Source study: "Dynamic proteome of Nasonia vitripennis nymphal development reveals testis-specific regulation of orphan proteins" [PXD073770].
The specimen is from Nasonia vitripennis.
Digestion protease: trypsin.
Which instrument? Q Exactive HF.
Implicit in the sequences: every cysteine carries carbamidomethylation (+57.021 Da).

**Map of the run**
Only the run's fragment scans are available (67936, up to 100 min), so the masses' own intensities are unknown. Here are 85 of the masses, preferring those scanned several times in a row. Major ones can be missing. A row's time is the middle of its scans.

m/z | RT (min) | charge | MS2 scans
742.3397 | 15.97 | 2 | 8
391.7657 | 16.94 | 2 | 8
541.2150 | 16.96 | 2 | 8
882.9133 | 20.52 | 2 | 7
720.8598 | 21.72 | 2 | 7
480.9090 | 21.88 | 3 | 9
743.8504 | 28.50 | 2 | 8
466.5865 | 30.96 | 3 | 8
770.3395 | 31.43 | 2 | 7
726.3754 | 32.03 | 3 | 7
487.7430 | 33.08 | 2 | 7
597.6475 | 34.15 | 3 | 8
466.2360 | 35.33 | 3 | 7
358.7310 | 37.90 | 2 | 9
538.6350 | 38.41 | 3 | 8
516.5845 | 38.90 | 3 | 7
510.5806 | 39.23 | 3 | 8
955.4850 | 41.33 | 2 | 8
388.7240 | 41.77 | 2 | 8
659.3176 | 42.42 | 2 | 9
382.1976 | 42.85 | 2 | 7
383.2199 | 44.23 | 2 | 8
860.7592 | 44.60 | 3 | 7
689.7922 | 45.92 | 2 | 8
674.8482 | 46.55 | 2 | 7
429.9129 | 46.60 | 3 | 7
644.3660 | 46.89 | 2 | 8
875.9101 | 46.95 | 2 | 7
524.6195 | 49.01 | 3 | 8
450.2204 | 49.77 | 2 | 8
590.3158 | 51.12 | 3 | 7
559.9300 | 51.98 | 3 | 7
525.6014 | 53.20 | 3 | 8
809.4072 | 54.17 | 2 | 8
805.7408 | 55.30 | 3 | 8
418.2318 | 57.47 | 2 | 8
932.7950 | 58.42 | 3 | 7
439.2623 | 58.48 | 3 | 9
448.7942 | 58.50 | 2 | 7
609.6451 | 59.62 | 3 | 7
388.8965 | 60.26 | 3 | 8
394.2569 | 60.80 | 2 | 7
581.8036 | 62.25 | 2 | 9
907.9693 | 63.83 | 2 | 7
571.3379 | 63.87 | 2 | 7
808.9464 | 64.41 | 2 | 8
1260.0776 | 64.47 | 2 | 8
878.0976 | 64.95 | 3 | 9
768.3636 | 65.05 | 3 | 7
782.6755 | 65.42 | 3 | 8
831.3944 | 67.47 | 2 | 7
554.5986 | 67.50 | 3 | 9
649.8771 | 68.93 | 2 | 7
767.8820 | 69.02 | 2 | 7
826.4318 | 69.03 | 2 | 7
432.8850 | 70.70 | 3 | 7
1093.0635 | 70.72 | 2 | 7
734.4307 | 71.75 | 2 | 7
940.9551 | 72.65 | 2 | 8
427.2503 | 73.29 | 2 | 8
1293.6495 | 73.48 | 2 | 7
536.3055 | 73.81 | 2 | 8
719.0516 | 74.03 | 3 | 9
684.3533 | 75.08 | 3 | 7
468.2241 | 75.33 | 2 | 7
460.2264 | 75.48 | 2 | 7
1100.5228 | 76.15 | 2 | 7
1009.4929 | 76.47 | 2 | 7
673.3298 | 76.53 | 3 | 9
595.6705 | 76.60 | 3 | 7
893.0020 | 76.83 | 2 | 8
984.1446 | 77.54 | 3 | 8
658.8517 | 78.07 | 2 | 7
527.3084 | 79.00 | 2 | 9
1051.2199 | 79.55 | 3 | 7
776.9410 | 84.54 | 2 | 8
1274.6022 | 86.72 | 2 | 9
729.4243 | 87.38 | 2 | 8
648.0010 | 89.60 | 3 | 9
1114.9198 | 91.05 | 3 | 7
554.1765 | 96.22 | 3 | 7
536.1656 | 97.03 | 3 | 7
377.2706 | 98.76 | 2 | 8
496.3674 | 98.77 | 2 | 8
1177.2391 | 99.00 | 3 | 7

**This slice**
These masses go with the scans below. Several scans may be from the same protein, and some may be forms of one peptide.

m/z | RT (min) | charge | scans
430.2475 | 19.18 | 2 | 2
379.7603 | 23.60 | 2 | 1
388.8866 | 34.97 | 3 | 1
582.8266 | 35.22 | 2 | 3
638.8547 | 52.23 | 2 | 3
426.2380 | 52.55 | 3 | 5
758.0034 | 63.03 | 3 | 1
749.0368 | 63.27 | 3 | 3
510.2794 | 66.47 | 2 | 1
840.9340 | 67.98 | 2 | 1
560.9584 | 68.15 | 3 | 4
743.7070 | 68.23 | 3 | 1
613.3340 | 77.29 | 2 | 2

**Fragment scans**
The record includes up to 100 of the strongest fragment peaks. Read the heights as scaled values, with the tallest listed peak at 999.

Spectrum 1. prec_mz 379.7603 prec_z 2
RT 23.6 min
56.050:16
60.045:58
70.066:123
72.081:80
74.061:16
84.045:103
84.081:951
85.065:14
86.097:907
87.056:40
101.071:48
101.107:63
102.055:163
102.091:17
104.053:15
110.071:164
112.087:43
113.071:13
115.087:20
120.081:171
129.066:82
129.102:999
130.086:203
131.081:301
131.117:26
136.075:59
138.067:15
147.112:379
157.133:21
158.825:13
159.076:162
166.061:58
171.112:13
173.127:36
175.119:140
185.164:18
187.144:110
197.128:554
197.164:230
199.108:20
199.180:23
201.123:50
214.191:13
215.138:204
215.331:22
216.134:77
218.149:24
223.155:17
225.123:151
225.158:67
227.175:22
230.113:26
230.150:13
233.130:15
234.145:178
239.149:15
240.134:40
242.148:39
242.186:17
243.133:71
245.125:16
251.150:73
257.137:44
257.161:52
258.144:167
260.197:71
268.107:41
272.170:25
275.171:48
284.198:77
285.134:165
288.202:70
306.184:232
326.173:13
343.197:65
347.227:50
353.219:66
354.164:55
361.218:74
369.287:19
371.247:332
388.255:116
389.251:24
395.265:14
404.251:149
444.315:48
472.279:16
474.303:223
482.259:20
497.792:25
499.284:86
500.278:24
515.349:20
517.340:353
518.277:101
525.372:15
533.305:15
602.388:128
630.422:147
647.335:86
Labelled peaks: 147.112 -> y(1) | 234.145 -> y(2) | 347.227 -> y(3) | 404.251 -> y(4) | 517.340 -> y(5) | 630.422 -> y(6) | 242.186 -> b(2) | 525.372 -> b(5) | 129.102 -> y(1)-H2O | 130.086 -> y(1)-NH3 | 216.134 -> y(2)-H2O | 225.158 -> b(2)-NH3 | 395.265 -> b(4)-NH3 | 101.107 -> a(1) | 214.191 -> a(2) | 371.247 -> prec-NH3^2 | 240.134 -> int. GLS-H2O | 258.144 -> int. GLS | 284.198 -> int. ILG | 60.045 -> immonium S | 84.081 -> immonium K-NH3 | 86.097 -> immonium L/I
Possible identities: {"KILGLSK": 0.99}

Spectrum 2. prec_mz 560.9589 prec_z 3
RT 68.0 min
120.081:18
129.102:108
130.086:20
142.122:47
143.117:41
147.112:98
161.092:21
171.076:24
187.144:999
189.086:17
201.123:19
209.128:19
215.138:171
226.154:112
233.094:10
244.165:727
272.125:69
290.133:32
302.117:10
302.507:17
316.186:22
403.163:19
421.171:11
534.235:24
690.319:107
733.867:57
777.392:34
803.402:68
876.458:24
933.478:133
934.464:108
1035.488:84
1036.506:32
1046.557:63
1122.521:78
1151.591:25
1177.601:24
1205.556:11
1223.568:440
Labelled peaks: 147.112 -> y(1) | 244.165 -> y(2) | 777.392 -> y(6) | 876.458 -> y(7) | 933.478 -> y(8) | 1046.557 -> y(9) | 1177.601 -> y(10) | 733.867 -> y(13)^2 | 215.138 -> b(2) | 316.186 -> b(3) | 129.102 -> y(1)-H2O | 130.086 -> y(1)-NH3 | 226.154 -> y(2)-H2O | 187.144 -> a(2) | 161.092 -> int. TS-CO | 171.076 -> int. TS-H2O | 189.086 -> int. TS | 233.094 -> int. TM | 272.125 -> int. TST-H2O | 290.133 -> int. TST | 421.171 -> int. TSTM | 120.081 -> immonium F
Possible identities: {"TITSTMLGVFRDDPK": 0.99}

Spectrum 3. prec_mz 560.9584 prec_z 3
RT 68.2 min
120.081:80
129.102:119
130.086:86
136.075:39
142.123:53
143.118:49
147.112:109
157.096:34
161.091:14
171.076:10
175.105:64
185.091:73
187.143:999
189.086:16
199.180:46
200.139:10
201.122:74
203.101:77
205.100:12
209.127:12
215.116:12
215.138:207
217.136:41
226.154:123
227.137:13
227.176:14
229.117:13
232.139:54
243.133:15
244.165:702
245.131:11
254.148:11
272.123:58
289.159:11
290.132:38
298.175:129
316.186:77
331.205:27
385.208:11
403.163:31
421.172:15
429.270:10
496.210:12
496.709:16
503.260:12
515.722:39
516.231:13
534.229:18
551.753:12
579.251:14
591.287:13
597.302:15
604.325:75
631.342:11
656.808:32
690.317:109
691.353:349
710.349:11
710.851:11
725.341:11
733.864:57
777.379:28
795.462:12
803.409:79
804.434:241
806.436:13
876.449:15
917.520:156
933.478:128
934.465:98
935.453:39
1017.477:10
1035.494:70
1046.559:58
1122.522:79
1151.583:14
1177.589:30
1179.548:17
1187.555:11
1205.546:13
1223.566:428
Same precursor as scan 2 and at about the same time. Recurring here: scan 2's y(1), y(2), y(6), y(7), y(8), y(9), y(10) and y(13)^2.
Labelled peaks: 147.112 -> y(1) | 244.165 -> y(2) | 777.379 -> y(6) | 876.449 -> y(7) | 933.478 -> y(8) | 1046.559 -> y(9) | 1177.589 -> y(10) | 733.864 -> y(13)^2 | 215.138 -> b(2) | 316.186 -> b(3) | 604.325 -> b(11)^2 | 129.102 -> y(1)-H2O | 130.086 -> y(1)-NH3 | 226.154 -> y(2)-H2O | 227.137 -> y(2)-NH3 | 298.175 -> b(3)-H2O | 385.208 -> b(4)-H2O | 710.349 -> b(13)-H2O^2 | 187.143 -> a(2) | 157.096 -> int. GV | 161.091 -> int. TS-CO | 171.076 -> int. TS-H2O | 189.086 -> int. TS | 217.136 -> int. ML-CO | 245.131 -> int. ML | 272.123 -> int. TST-H2O | 290.132 -> int. TST | 421.172 -> int. TSTM | 534.229 -> int. FRDD | 120.081 -> immonium F | 710.851 -> b(13)-H2O^2 isotope
Possible identities: {"TITSTMLGVFRDDPK": 0.99}

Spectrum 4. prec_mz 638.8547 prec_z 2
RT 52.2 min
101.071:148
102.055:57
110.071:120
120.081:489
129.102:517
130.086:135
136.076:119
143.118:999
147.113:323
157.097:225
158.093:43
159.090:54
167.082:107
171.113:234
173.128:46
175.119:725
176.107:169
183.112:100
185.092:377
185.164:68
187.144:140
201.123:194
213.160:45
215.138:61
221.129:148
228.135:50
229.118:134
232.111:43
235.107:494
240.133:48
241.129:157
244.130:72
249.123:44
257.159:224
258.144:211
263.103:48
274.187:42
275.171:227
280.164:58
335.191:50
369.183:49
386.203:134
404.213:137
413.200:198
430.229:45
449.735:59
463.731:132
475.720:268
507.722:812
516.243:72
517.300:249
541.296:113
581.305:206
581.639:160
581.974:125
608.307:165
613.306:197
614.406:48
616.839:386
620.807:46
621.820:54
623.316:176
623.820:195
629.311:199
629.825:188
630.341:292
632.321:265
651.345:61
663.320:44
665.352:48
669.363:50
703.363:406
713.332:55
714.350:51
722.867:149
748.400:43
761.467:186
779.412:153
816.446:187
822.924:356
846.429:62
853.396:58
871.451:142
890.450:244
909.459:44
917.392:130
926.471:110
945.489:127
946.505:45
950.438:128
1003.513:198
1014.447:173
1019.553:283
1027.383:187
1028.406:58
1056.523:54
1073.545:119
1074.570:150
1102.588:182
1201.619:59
Labelled peaks: 175.119 -> y(1) | 274.187 -> y(2) | 614.406 -> y(5) | 761.467 -> y(6) | 1019.553 -> y(8) | 516.243 -> b(4) | 663.320 -> b(5) | 890.450 -> b(7) | 1003.513 -> b(8) | 1102.588 -> b(9) | 158.093 -> y(1)-NH3 | 257.159 -> y(2)-NH3 | 241.129 -> b(2)-NH3 | 369.183 -> b(3)-H2O | 630.341 -> prec-NH3^2 | 102.055 -> immonium E | 120.081 -> immonium F
Possible identities: {"TREEFLNLVR": 0.99}
Another precursor seems to contribute: GIPSIDKQQELADIEQK (3+), giving 147.113 -> y(1) | 171.113 -> b(2) | 275.171 -> y(2) | 404.213 -> y(3) | 517.300 -> y(4) | 632.321 -> y(5) | 703.363 -> y(6) | 816.446 -> y(7) | 945.489 -> y(8) | 1073.545 -> y(9)

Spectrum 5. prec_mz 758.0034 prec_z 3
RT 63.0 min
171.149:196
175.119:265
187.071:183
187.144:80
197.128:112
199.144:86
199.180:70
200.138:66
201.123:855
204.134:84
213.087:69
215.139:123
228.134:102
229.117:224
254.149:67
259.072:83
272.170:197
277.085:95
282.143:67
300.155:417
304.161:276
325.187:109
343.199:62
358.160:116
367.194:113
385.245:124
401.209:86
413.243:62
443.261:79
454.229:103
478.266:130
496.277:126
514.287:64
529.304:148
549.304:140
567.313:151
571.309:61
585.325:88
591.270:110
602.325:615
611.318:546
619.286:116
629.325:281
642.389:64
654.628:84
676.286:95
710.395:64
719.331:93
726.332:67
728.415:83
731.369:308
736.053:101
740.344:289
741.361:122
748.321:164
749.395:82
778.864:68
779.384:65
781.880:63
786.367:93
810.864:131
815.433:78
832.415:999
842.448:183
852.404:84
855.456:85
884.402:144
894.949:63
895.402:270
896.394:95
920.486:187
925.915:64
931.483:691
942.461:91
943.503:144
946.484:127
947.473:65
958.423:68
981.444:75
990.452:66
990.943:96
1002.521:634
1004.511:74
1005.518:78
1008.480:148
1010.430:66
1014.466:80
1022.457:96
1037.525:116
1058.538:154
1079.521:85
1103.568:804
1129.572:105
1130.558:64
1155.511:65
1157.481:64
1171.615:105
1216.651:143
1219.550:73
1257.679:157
Labelled peaks: 204.134 -> y(2) | 367.194 -> y(3) | 611.318 -> y(5) | 710.395 -> y(6) | 549.304 -> y(9)^2 | 810.864 -> y(13)^2 | 884.402 -> y(14)^2 | 1022.457 -> y(16)^2 | 229.117 -> b(2) | 358.160 -> b(3) | 943.503 -> y(8)-NH3 | 778.864 -> y(13)-CH4SO^2 | 852.404 -> y(14)-CH4SO^2 | 201.123 -> a(2)
Possible identities: {"DIEM[+15.9949]FSM[+15.9949]CEHHLVPFYGK": 0.99}

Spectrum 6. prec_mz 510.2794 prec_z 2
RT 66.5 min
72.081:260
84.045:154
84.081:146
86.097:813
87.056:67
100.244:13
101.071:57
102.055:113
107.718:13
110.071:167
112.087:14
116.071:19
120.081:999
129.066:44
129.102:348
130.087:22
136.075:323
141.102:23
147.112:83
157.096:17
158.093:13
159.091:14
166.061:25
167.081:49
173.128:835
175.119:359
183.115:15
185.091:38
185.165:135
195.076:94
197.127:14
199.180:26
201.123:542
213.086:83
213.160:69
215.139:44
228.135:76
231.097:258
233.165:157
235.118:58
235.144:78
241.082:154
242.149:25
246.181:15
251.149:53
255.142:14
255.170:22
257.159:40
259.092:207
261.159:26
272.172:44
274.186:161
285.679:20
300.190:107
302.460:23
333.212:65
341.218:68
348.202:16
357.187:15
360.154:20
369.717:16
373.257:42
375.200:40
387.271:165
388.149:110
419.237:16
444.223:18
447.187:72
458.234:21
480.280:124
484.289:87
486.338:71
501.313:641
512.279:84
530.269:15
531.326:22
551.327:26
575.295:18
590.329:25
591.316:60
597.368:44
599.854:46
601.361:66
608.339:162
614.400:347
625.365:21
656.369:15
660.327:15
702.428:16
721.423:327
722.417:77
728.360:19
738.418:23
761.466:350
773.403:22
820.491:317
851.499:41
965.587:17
Against scan 4, this peptide measures about 257.15 Da lighter. Shared peaks include that scan's y(1), y(2), y(5) and y(6). Shifted by that mass: scan 4's b(4) to 259.092 (b(2) here).
Labelled peaks: 175.119 -> y(1) | 274.186 -> y(2) | 387.271 -> y(3) | 501.313 -> y(4) | 614.400 -> y(5) | 761.466 -> y(6) | 259.092 -> b(2) | 158.093 -> y(1)-NH3 | 257.159 -> y(2)-NH3 | 484.289 -> y(4)-NH3 | 597.368 -> y(5)-NH3 | 241.082 -> b(2)-H2O | 388.149 -> b(3)-H2O | 728.360 -> b(6)-H2O | 102.055 -> a(1) | 231.097 -> a(2) | 185.165 -> int. LV-CO | 213.160 -> int. LV | 228.135 -> int. LN | 233.165 -> int. FL-CO | 261.159 -> int. FL | 341.218 -> int. LNL | 375.200 -> int. FLN | 72.081 -> immonium V | 84.045 -> immonium E-H2O | 86.097 -> immonium L/I | 87.056 -> immonium N | 112.087 -> immonium R-NH3 | 120.081 -> immonium F
Possible identities: {"EEFLNLVR": 0.99}
Another precursor seems to contribute: SLVIQFSVK (2+), giving 147.112 -> y(1) | 201.123 -> b(2) | 246.181 -> y(2) | 300.190 -> b(3) | 333.212 -> y(3) | 480.280 -> y(4) | 608.339 -> y(5) | 721.423 -> y(6) | 820.491 -> y(7)

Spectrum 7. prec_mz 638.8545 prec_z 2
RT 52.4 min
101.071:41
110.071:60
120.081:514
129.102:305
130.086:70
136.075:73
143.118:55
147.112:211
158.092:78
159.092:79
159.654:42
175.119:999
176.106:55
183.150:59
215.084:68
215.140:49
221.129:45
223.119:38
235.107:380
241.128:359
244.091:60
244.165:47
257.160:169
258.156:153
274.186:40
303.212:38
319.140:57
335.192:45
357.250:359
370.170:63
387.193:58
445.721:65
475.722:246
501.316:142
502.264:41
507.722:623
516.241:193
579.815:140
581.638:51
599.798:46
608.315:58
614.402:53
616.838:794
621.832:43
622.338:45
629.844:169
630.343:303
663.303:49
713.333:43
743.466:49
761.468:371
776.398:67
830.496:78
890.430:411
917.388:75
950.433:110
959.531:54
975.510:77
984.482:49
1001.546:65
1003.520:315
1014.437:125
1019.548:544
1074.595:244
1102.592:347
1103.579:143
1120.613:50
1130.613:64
Same precursor as scan 4 and at about the same time. Shared peaks include scan 4's b(7), b(8), b(9), y(1), y(2), y(5), y(6) and y(8).
Labelled peaks: 175.119 -> y(1) | 274.186 -> y(2) | 501.316 -> y(4) | 614.402 -> y(5) | 761.468 -> y(6) | 1019.548 -> y(8) | 258.156 -> b(2) | 387.193 -> b(3) | 516.241 -> b(4) | 663.303 -> b(5) | 776.398 -> b(6) | 890.430 -> b(7) | 445.721 -> b(7)^2 | 1003.520 -> b(8) | 502.264 -> b(8)^2 | 1102.592 -> b(9) | 158.092 -> y(1)-NH3 | 257.160 -> y(2)-NH3 | 1001.546 -> y(8)-H2O | 579.815 -> y(9)-NH3^2 | 241.128 -> b(2)-NH3 | 370.170 -> b(3)-NH3 | 1074.595 -> a(9) | 629.844 -> prec-H2O^2 | 630.343 -> prec-NH3^2 | 120.081 -> immonium F
Possible identities: {"TREEFLNLVR": 0.99}
Another precursor seems to contribute: DFPGM[+15.9949]CFASTK (2+), giving 147.112 -> y(1) | 335.192 -> y(3) | 713.333 -> y(6) | 917.388 -> y(8) | 1014.437 -> y(9)

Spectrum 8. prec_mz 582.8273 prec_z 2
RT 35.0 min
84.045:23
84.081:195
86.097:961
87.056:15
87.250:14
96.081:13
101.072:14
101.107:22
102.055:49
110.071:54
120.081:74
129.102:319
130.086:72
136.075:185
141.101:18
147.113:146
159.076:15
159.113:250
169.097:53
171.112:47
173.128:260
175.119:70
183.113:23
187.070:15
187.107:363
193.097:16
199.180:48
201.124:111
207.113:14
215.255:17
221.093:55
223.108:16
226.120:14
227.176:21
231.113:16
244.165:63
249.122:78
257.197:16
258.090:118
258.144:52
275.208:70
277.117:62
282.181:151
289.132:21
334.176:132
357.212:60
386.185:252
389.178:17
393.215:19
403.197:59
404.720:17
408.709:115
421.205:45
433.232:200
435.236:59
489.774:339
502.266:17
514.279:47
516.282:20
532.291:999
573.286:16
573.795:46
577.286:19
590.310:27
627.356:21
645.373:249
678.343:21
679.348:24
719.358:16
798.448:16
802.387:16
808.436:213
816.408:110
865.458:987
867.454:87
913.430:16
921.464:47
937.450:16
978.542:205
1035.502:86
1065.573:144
Labelled peaks: 147.113 -> y(1) | 275.208 -> y(2) | 435.236 -> y(3) | 532.291 -> y(4) | 645.373 -> y(5) | 808.436 -> y(6) | 404.720 -> y(6)^2 | 865.458 -> y(7) | 433.232 -> y(7)^2 | 978.542 -> y(8) | 489.774 -> y(8)^2 | 1065.573 -> y(9) | 187.107 -> b(2) | 357.212 -> b(4) | 129.102 -> y(1)-H2O | 130.086 -> y(1)-NH3 | 257.197 -> y(2)-H2O | 514.279 -> y(4)-H2O | 169.097 -> b(2)-H2O | 282.181 -> b(3)-H2O | 502.266 -> b(5)-H2O | 159.113 -> a(2) | 171.112 -> int. IG | 173.128 -> int. SI-CO | 183.113 -> int. SI-H2O | 193.097 -> int. GY-CO | 201.124 -> int. SI | 221.093 -> int. GY | 258.090 -> int. PC | 258.144 -> int. SIG | 289.132 -> int. CK | 334.176 -> int. IGY | 386.185 -> int. PCK | 421.205 -> int. SIGY | 84.081 -> immonium K-NH3 | 86.097 -> immonium L/I | 101.107 -> immonium K | 136.075 -> immonium Y
Possible identities: {"VSIGYLPCKK": 0.99}

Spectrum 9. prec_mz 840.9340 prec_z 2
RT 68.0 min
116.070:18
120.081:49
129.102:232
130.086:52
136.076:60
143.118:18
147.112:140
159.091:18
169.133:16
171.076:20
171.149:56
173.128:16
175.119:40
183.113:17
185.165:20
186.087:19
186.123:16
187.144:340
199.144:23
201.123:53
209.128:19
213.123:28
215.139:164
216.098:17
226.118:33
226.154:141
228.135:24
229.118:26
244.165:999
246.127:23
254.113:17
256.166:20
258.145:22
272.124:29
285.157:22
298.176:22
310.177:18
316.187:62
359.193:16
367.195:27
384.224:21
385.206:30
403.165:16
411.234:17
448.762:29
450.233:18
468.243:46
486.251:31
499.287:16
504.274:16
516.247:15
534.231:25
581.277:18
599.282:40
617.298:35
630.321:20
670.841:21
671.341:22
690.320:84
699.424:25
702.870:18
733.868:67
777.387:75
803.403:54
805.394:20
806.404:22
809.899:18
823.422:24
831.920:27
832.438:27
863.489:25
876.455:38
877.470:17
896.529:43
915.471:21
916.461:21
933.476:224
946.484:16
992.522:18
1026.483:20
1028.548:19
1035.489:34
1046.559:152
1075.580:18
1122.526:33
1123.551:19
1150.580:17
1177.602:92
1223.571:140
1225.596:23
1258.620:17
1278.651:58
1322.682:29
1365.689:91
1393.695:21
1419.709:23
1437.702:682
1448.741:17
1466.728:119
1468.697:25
Same neutral mass as scan 3, at another charge and at about the same time. Recurring here: that scan's y(1), y(2), y(6), y(7), y(8), y(9), y(10) and y(13)^2.
Labelled peaks: 147.112 -> y(1) | 244.165 -> y(2) | 359.193 -> y(3) | 630.321 -> y(5) | 777.387 -> y(6) | 876.455 -> y(7) | 933.476 -> y(8) | 1046.559 -> y(9) | 1177.602 -> y(10) | 1278.651 -> y(11) | 1365.689 -> y(12) | 1466.728 -> y(13) | 733.868 -> y(13)^2 | 215.139 -> b(2) | 316.187 -> b(3) | 1322.682 -> b(12) | 1437.702 -> b(13) | 129.102 -> y(1)-H2O | 130.086 -> y(1)-NH3 | 226.154 -> y(2)-H2O | 915.471 -> y(8)-H2O | 1028.548 -> y(9)-H2O | 298.176 -> b(3)-H2O | 385.206 -> b(4)-H2O | 486.251 -> b(5)-H2O | 617.298 -> b(6)-H2O | 187.144 -> a(2) | 534.231 -> int. FRDD | 120.081 -> immonium F
Possible identities: {"TITSTMLGVFRDDPK": 0.99}

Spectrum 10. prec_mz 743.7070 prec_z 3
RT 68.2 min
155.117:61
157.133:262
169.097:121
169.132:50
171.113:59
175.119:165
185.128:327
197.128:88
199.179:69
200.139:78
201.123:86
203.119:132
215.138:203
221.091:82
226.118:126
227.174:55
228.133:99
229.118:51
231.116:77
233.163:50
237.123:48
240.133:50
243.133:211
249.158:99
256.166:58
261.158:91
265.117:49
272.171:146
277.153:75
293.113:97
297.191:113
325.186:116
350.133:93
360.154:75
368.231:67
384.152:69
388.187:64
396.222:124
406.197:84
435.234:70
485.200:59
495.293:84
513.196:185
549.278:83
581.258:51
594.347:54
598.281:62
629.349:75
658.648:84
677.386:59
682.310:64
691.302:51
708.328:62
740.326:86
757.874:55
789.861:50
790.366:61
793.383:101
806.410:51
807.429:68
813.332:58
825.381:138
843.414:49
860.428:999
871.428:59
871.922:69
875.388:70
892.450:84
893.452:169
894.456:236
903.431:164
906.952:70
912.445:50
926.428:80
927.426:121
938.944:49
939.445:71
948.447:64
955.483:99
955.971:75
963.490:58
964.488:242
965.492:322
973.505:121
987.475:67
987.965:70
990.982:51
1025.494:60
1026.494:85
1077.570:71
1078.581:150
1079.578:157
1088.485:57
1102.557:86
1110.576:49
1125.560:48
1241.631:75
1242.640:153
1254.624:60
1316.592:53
Labelled peaks: 175.119 -> y(1) | 203.119 -> y(3)^2 | 740.326 -> y(12)^2 | 789.861 -> y(13)^2 | 825.381 -> y(14)^2 | 903.431 -> y(16)^2 | 938.944 -> y(17)^2 | 987.475 -> y(18)^2 | 658.648 -> y(18)^3 | 185.128 -> b(2) | 256.166 -> b(3) | 1088.485 -> y(9)-CH4SO | 1316.592 -> y(11)-CH4SO | 708.328 -> y(12)-CH4SO^2 | 793.383 -> y(14)-CH4SO^2 | 871.428 -> y(16)-CH4SO^2 | 906.952 -> y(17)-CH4SO^2 | 157.133 -> a(2) | 790.366 -> y(13)^2 isotope | 939.445 -> y(17)^2 isotope
Possible identities: {"AIAPAGVAVVVEGVHM[+15.9949]CM[+15.9949]VMR": 0.40, "AIAPAGVAVVVEGVHM[+15.9949]CMVM[+15.9949]R": 0.25, "AIAPAGVAVVVEGVHMCM[+15.9949]VM[+15.9949]R": 0.20}
The doubt is over which residue is modified.
Another precursor seems to contribute: YGYEIPVDTLCR (2+), giving 221.091 -> b(2) | 384.152 -> b(3) | 513.196 -> b(4) | 549.278 -> y(4) | 860.428 -> y(7) | 973.505 -> y(8) | 1102.557 -> y(9)

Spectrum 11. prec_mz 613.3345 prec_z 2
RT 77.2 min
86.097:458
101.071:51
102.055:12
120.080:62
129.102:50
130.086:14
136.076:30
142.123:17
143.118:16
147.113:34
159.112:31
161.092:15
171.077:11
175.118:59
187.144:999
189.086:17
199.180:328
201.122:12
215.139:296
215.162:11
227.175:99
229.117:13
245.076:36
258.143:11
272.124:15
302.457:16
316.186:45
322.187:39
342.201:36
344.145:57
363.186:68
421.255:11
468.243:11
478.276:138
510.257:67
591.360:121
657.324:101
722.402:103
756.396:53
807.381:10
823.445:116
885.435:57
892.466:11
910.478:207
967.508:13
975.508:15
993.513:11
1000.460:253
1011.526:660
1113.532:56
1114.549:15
Relative to scan 3, this peptide measures about 455.20 Da lighter. Recurring here: scan 3's b(2) and b(3). Moved by the same mass: that scan's y(6) to 322.187 (y(2) here), y(7) to 421.255 (y(3) here), y(8) to 478.276 (y(4) here), y(9) to 591.360 (y(5) here), y(10) to 722.402 (y(6) here).
Labelled peaks: 175.118 -> y(1) | 322.187 -> y(2) | 421.255 -> y(3) | 478.276 -> y(4) | 591.360 -> y(5) | 722.402 -> y(6) | 823.445 -> y(7) | 910.478 -> y(8) | 1011.526 -> y(9) | 215.139 -> b(2) | 316.186 -> b(3) | 892.466 -> y(8)-H2O | 993.513 -> y(9)-H2O | 187.144 -> a(2) | 161.092 -> int. TS-CO | 171.077 -> int. TS-H2O | 189.086 -> int. TS | 86.097 -> immonium L/I | 120.080 -> immonium F
Possible identities: {"TITSTMLGVFR": 0.99}
Another precursor seems to contribute: LLDEVFFSEK (2+), giving 147.113 -> y(1) | 227.175 -> b(2) | 342.201 -> b(3) | 363.186 -> y(3) | 510.257 -> y(4) | 657.324 -> y(5) | 756.396 -> y(6) | 885.435 -> y(7) | 1000.460 -> y(8)

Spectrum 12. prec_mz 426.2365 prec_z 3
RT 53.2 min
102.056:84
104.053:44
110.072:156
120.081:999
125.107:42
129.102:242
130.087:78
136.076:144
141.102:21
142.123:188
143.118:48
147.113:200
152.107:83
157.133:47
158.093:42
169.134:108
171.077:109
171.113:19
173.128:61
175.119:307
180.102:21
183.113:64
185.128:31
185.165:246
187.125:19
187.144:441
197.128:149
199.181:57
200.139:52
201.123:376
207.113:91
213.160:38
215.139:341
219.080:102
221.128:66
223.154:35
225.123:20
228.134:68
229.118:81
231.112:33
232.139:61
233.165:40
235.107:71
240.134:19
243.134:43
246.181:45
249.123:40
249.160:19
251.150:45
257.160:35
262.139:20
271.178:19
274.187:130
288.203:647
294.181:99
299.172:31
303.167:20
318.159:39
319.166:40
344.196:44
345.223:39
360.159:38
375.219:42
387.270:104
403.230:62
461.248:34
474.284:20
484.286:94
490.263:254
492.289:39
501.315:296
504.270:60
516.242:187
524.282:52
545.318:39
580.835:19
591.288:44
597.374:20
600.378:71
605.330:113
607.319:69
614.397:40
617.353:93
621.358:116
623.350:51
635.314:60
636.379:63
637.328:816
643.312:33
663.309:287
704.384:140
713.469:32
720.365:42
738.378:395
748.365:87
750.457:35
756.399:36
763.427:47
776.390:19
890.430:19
The same neutral mass as scan 7, in a different charge state. Recurring here: scan 7's b(4), b(5), b(6), b(7), y(1), y(2), y(4) and y(5).
Labelled peaks: 175.119 -> y(1) | 274.187 -> y(2) | 387.270 -> y(3) | 501.315 -> y(4) | 614.397 -> y(5) | 516.242 -> b(4) | 663.309 -> b(5) | 776.390 -> b(6) | 890.430 -> b(7) | 158.093 -> y(1)-NH3 | 257.160 -> y(2)-NH3 | 484.286 -> y(4)-NH3 | 597.374 -> y(5)-NH3 | 635.314 -> a(5) | 102.056 -> immonium E | 120.081 -> immonium F
Possible identities: {"TREEFLNLVR": 0.99}

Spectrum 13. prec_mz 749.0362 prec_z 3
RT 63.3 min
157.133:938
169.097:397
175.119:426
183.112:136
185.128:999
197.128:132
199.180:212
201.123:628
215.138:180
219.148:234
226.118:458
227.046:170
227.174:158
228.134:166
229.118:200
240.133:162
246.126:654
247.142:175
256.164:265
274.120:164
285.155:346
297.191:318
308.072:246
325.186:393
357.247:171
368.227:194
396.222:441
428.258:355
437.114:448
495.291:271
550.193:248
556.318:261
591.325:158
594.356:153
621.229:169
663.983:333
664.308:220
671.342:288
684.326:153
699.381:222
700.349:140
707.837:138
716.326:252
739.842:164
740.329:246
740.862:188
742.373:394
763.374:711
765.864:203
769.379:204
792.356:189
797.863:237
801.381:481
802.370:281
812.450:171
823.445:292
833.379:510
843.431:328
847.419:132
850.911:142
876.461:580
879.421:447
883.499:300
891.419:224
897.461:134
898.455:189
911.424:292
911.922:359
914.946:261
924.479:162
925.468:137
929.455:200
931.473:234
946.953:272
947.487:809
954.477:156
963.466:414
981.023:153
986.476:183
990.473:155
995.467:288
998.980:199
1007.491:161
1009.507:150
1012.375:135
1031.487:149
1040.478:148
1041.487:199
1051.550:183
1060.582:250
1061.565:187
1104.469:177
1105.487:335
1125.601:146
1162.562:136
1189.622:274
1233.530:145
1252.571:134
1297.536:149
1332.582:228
Labelled peaks: 175.119 -> y(1) | 1012.375 -> y(7) | 797.863 -> y(13)^2 | 833.379 -> y(14)^2 | 911.424 -> y(16)^2 | 946.953 -> y(17)^2 | 995.467 -> y(18)^2 | 663.983 -> y(18)^3 | 185.128 -> b(2) | 256.164 -> b(3) | 1104.469 -> y(9)-CH4SO | 1332.582 -> y(11)-CH4SO | 765.864 -> y(13)-CH4SO^2 | 801.381 -> y(14)-CH4SO^2 | 879.421 -> y(16)-CH4SO^2 | 914.946 -> y(17)-CH4SO^2 | 963.466 -> y(18)-CH4SO^2 | 986.476 -> y(18)-H2O^2 | 911.922 -> b(18)-H2O^2 | 157.133 -> a(2)
Possible identities: {"AIAPAGVAVVVEGVHM[+15.9949]CM[+31.9898]VMR": 0.45, "AIAPAGVAVVVEGVHM[+15.9949]CMVM[+31.9898]R": 0.25, "AIAPAGVAVVVEGVHMCM[+15.9949]VM[+31.9898]R": 0.20}
The doubt is over which residue is modified.

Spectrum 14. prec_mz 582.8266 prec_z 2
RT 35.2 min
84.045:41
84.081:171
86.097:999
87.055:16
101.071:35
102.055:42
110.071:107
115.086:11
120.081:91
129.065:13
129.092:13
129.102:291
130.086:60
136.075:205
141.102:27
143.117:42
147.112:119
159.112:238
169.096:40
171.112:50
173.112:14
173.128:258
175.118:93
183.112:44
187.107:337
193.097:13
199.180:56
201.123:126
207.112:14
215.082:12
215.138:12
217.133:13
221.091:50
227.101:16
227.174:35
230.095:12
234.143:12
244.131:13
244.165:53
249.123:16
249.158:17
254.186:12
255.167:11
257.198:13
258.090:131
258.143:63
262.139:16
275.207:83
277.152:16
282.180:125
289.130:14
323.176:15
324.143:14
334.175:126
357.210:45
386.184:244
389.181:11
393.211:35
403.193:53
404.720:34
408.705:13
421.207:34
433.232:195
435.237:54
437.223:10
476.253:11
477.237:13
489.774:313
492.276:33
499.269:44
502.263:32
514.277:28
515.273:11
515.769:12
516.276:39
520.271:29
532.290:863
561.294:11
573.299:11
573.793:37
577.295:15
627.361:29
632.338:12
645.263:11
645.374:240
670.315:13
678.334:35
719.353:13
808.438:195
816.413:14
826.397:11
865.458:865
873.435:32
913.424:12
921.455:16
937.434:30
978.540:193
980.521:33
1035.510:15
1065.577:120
Same precursor as scan 8 and at about the same time. Shared peaks include scan 8's y(5), y(6), y(6)^2, y(7), y(7)^2, y(8), y(8)^2 and y(9).
Labelled peaks: 147.112 -> y(1) | 275.207 -> y(2) | 435.237 -> y(3) | 532.290 -> y(4) | 645.374 -> y(5) | 808.438 -> y(6) | 404.720 -> y(6)^2 | 865.458 -> y(7) | 433.232 -> y(7)^2 | 978.540 -> y(8) | 489.774 -> y(8)^2 | 1065.577 -> y(9) | 187.107 -> b(2) | 357.210 -> b(4) | 520.271 -> b(5) | 129.102 -> y(1)-H2O | 130.086 -> y(1)-NH3 | 257.198 -> y(2)-H2O | 514.277 -> y(4)-H2O | 169.096 -> b(2)-H2O | 282.180 -> b(3)-H2O | 502.263 -> b(5)-H2O | 159.112 -> a(2) | 143.117 -> int. IG-CO | 171.112 -> int. IG | 173.128 -> int. SI-CO | 183.112 -> int. SI-H2O | 193.097 -> int. GY-CO | 201.123 -> int. SI | 221.091 -> int. GY | 230.095 -> int. PC-CO | 249.158 -> int. YL-CO | 258.090 -> int. PC | 258.143 -> int. SIG | 277.152 -> int. YL | 289.130 -> int. CK | 334.175 -> int. IGY | 386.184 -> int. PCK | 421.207 -> int. SIGY | 499.269 -> int. LPCK | 84.081 -> immonium K-NH3 | 86.097 -> immonium L/I | 136.075 -> immonium Y
Possible identities: {"VSIGYLPCKK": 0.99}

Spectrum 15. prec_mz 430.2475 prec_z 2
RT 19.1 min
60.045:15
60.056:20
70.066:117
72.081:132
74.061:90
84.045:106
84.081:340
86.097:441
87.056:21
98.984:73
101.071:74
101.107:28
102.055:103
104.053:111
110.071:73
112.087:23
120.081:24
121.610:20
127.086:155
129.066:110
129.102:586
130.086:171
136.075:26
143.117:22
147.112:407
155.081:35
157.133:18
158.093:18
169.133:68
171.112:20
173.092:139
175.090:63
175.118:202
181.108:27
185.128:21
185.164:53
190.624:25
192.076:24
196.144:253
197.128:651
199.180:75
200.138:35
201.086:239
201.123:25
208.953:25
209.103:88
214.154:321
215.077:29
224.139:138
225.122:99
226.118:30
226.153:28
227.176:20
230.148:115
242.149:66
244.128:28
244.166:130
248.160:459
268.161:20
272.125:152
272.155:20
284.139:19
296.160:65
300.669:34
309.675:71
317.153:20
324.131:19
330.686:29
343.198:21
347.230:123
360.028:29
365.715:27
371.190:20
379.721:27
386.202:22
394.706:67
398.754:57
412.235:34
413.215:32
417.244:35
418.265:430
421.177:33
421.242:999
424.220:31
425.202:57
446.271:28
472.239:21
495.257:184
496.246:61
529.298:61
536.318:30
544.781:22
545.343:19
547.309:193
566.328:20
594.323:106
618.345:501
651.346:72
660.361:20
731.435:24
Labelled peaks: 147.112 -> y(1) | 248.160 -> y(2) | 347.230 -> y(3) | 418.265 -> y(4) | 547.309 -> y(5) | 618.345 -> y(6) | 309.675 -> y(6)^2 | 731.435 -> y(7) | 242.149 -> b(2) | 129.102 -> y(1)-H2O | 130.086 -> y(1)-NH3 | 230.148 -> y(2)-H2O | 201.123 -> y(4)-NH3^2 | 529.298 -> y(5)-H2O | 300.669 -> y(6)-H2O^2 | 224.139 -> b(2)-H2O | 225.122 -> b(2)-NH3 | 296.160 -> b(3)-NH3 | 424.220 -> b(4)-H2O | 425.202 -> b(4)-NH3 | 495.257 -> b(5)-H2O | 594.323 -> b(6)-H2O | 101.071 -> a(1) | 214.154 -> a(2) | 421.242 -> prec-H2O^2 | 143.117 -> int. AV-CO | 157.133 -> int. IA-CO | 171.112 -> int. AV | 173.092 -> int. AE-CO | 185.128 -> int. IA | 201.086 -> int. AE | 272.125 -> int. AEA | 371.190 -> int. AEAV | 72.081 -> immonium V | 74.061 -> immonium T | 84.045 -> immonium E-H2O | 84.081 -> immonium K-NH3 | 86.097 -> immonium L/I | 101.107 -> immonium K | 102.055 -> immonium E
Possible identities: {"QIAEAVTK": 0.99}

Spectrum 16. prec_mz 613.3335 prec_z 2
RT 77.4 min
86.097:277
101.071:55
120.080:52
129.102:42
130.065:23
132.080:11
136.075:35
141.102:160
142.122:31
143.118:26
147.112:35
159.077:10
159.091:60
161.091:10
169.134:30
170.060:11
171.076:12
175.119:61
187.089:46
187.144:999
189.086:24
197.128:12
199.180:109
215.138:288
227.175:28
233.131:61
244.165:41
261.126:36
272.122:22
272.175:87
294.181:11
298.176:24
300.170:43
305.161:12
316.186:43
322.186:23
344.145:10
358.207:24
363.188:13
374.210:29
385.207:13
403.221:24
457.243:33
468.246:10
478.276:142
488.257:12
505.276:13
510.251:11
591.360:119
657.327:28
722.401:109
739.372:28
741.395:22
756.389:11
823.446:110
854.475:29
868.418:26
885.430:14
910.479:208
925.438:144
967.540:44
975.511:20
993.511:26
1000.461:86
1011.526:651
Same precursor as scan 11 and at about the same time. Recurring here: that scan's y(1), y(2), y(4), y(5), y(6), y(7), y(8) and y(9).
Labelled peaks: 175.119 -> y(1) | 322.186 -> y(2) | 478.276 -> y(4) | 591.360 -> y(5) | 722.401 -> y(6) | 823.446 -> y(7) | 910.479 -> y(8) | 1011.526 -> y(9) | 215.138 -> b(2) | 316.186 -> b(3) | 403.221 -> b(4) | 305.161 -> y(2)-NH3 | 993.511 -> y(9)-H2O | 197.128 -> b(2)-H2O | 298.176 -> b(3)-H2O | 385.207 -> b(4)-H2O | 187.144 -> a(2) | 161.091 -> int. TS-CO | 171.076 -> int. TS-H2O | 189.086 -> int. TS | 86.097 -> immonium L/I | 120.080 -> immonium F
Possible identities: {"TITSTMLGVFR": 0.99}
Another precursor seems to contribute: LWGESFFNPK (2+), giving 147.112 -> y(1) | 244.165 -> y(2) | 300.170 -> b(2) | 358.207 -> y(3) | 505.276 -> y(4) | 739.372 -> y(6) | 868.418 -> y(7) | 925.438 -> y(8)

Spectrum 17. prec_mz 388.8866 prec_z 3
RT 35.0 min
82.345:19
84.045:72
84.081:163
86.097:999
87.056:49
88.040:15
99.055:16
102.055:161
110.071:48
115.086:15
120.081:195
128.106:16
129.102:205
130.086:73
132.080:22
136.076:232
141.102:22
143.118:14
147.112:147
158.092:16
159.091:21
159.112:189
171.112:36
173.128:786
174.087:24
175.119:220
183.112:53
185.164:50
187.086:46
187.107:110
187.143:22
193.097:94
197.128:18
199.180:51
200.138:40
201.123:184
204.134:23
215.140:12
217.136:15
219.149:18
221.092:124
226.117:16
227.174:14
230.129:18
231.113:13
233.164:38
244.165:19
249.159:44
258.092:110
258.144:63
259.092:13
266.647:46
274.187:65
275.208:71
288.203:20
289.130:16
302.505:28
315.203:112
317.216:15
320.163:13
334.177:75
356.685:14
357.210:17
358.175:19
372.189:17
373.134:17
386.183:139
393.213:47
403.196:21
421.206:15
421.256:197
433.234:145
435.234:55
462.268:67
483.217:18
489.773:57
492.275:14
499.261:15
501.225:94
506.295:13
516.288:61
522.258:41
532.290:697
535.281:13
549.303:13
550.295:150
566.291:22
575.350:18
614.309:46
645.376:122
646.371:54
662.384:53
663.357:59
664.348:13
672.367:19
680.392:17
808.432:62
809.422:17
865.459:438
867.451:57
Same neutral mass as scan 14, in a different charge state and at about the same time. The peaks in common include scan 14's y(2), y(3), y(4), y(5), y(6), y(7), y(7)^2 and y(8)^2.
Labelled peaks: 147.112 -> y(1) | 275.208 -> y(2) | 435.234 -> y(3) | 532.290 -> y(4) | 266.647 -> y(4)^2 | 645.376 -> y(5) | 808.432 -> y(6) | 865.459 -> y(7) | 433.234 -> y(7)^2 | 489.773 -> y(8)^2 | 187.107 -> b(2) | 357.210 -> b(4) | 129.102 -> y(1)-H2O | 130.086 -> y(1)-NH3 | 159.112 -> a(2) | 143.118 -> int. IG-CO | 171.112 -> int. IG | 173.128 -> int. SI-CO | 183.112 -> int. SI-H2O | 193.097 -> int. GY-CO | 201.123 -> int. SI | 221.092 -> int. GY | 258.144 -> int. SIG | 289.130 -> int. CK | 334.177 -> int. IGY | 386.183 -> int. PCK | 421.206 -> int. SIGY | 84.081 -> immonium K-NH3 | 86.097 -> immonium L/I | 136.076 -> immonium Y
Possible identities: {"VSIGYLPCKK": 0.99}
Another precursor seems to contribute: KNEELEFVR (3+), giving 175.119 -> y(1) | 274.187 -> y(2) | 372.189 -> b(3) | 421.256 -> y(3) | 501.225 -> b(4) | 550.295 -> y(4) | 614.309 -> b(5)

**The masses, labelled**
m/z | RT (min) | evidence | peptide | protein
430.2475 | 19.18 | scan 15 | QIAEAVTK | GTP cyclohydrolase 1 (A0A7M7TD10)
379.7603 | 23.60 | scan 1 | KILGLSK | GTP cyclohydrolase 1 (A0A7M7TD10)
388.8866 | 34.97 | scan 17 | VSIGYLPCKK | GTP cyclohydrolase 1 (A0A7M7TD10)
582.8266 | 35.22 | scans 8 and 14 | VSIGYLPCKK | GTP cyclohydrolase 1 (A0A7M7TD10)
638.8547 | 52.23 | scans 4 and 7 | TREEFLNLVR | GTP cyclohydrolase 1 (A0A7M7TD10)
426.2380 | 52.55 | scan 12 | TREEFLNLVR | GTP cyclohydrolase 1 (A0A7M7TD10)
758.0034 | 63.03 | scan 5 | DIEM[+15.9949]FSM[+15.9949]CEHHLVPFYGK | GTP cyclohydrolase 1 (A0A7M7TD10)
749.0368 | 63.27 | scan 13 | AIAPAGVAVVVEGVHM[+15.9949]CM[+31.9898]VMR (site uncertain) | GTP cyclohydrolase 1 (A0A7M7TD10)
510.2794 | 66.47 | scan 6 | EEFLNLVR | GTP cyclohydrolase 1 (A0A7M7TD10)
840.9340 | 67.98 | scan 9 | TITSTMLGVFRDDPK | GTP cyclohydrolase 1 (A0A7M7TD10)
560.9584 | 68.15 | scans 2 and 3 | TITSTMLGVFRDDPK | GTP cyclohydrolase 1 (A0A7M7TD10)
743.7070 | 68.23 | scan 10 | AIAPAGVAVVVEGVHM[+15.9949]CM[+15.9949]VMR (site uncertain) | GTP cyclohydrolase 1 (A0A7M7TD10)
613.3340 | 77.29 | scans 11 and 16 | TITSTMLGVFR | GTP cyclohydrolase 1 (A0A7M7TD10)

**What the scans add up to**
- Scans 1, 2, 3, 4, 5, 6, 7, 8, 9, 10, 11, 12, 13, 14, 15, 16 and 17: 9 peptides of GTP cyclohydrolase 1 (100121765, A0A7M7TD10). These scans cover residues 143-176, 197-225 and 234-258 of its 260 residues.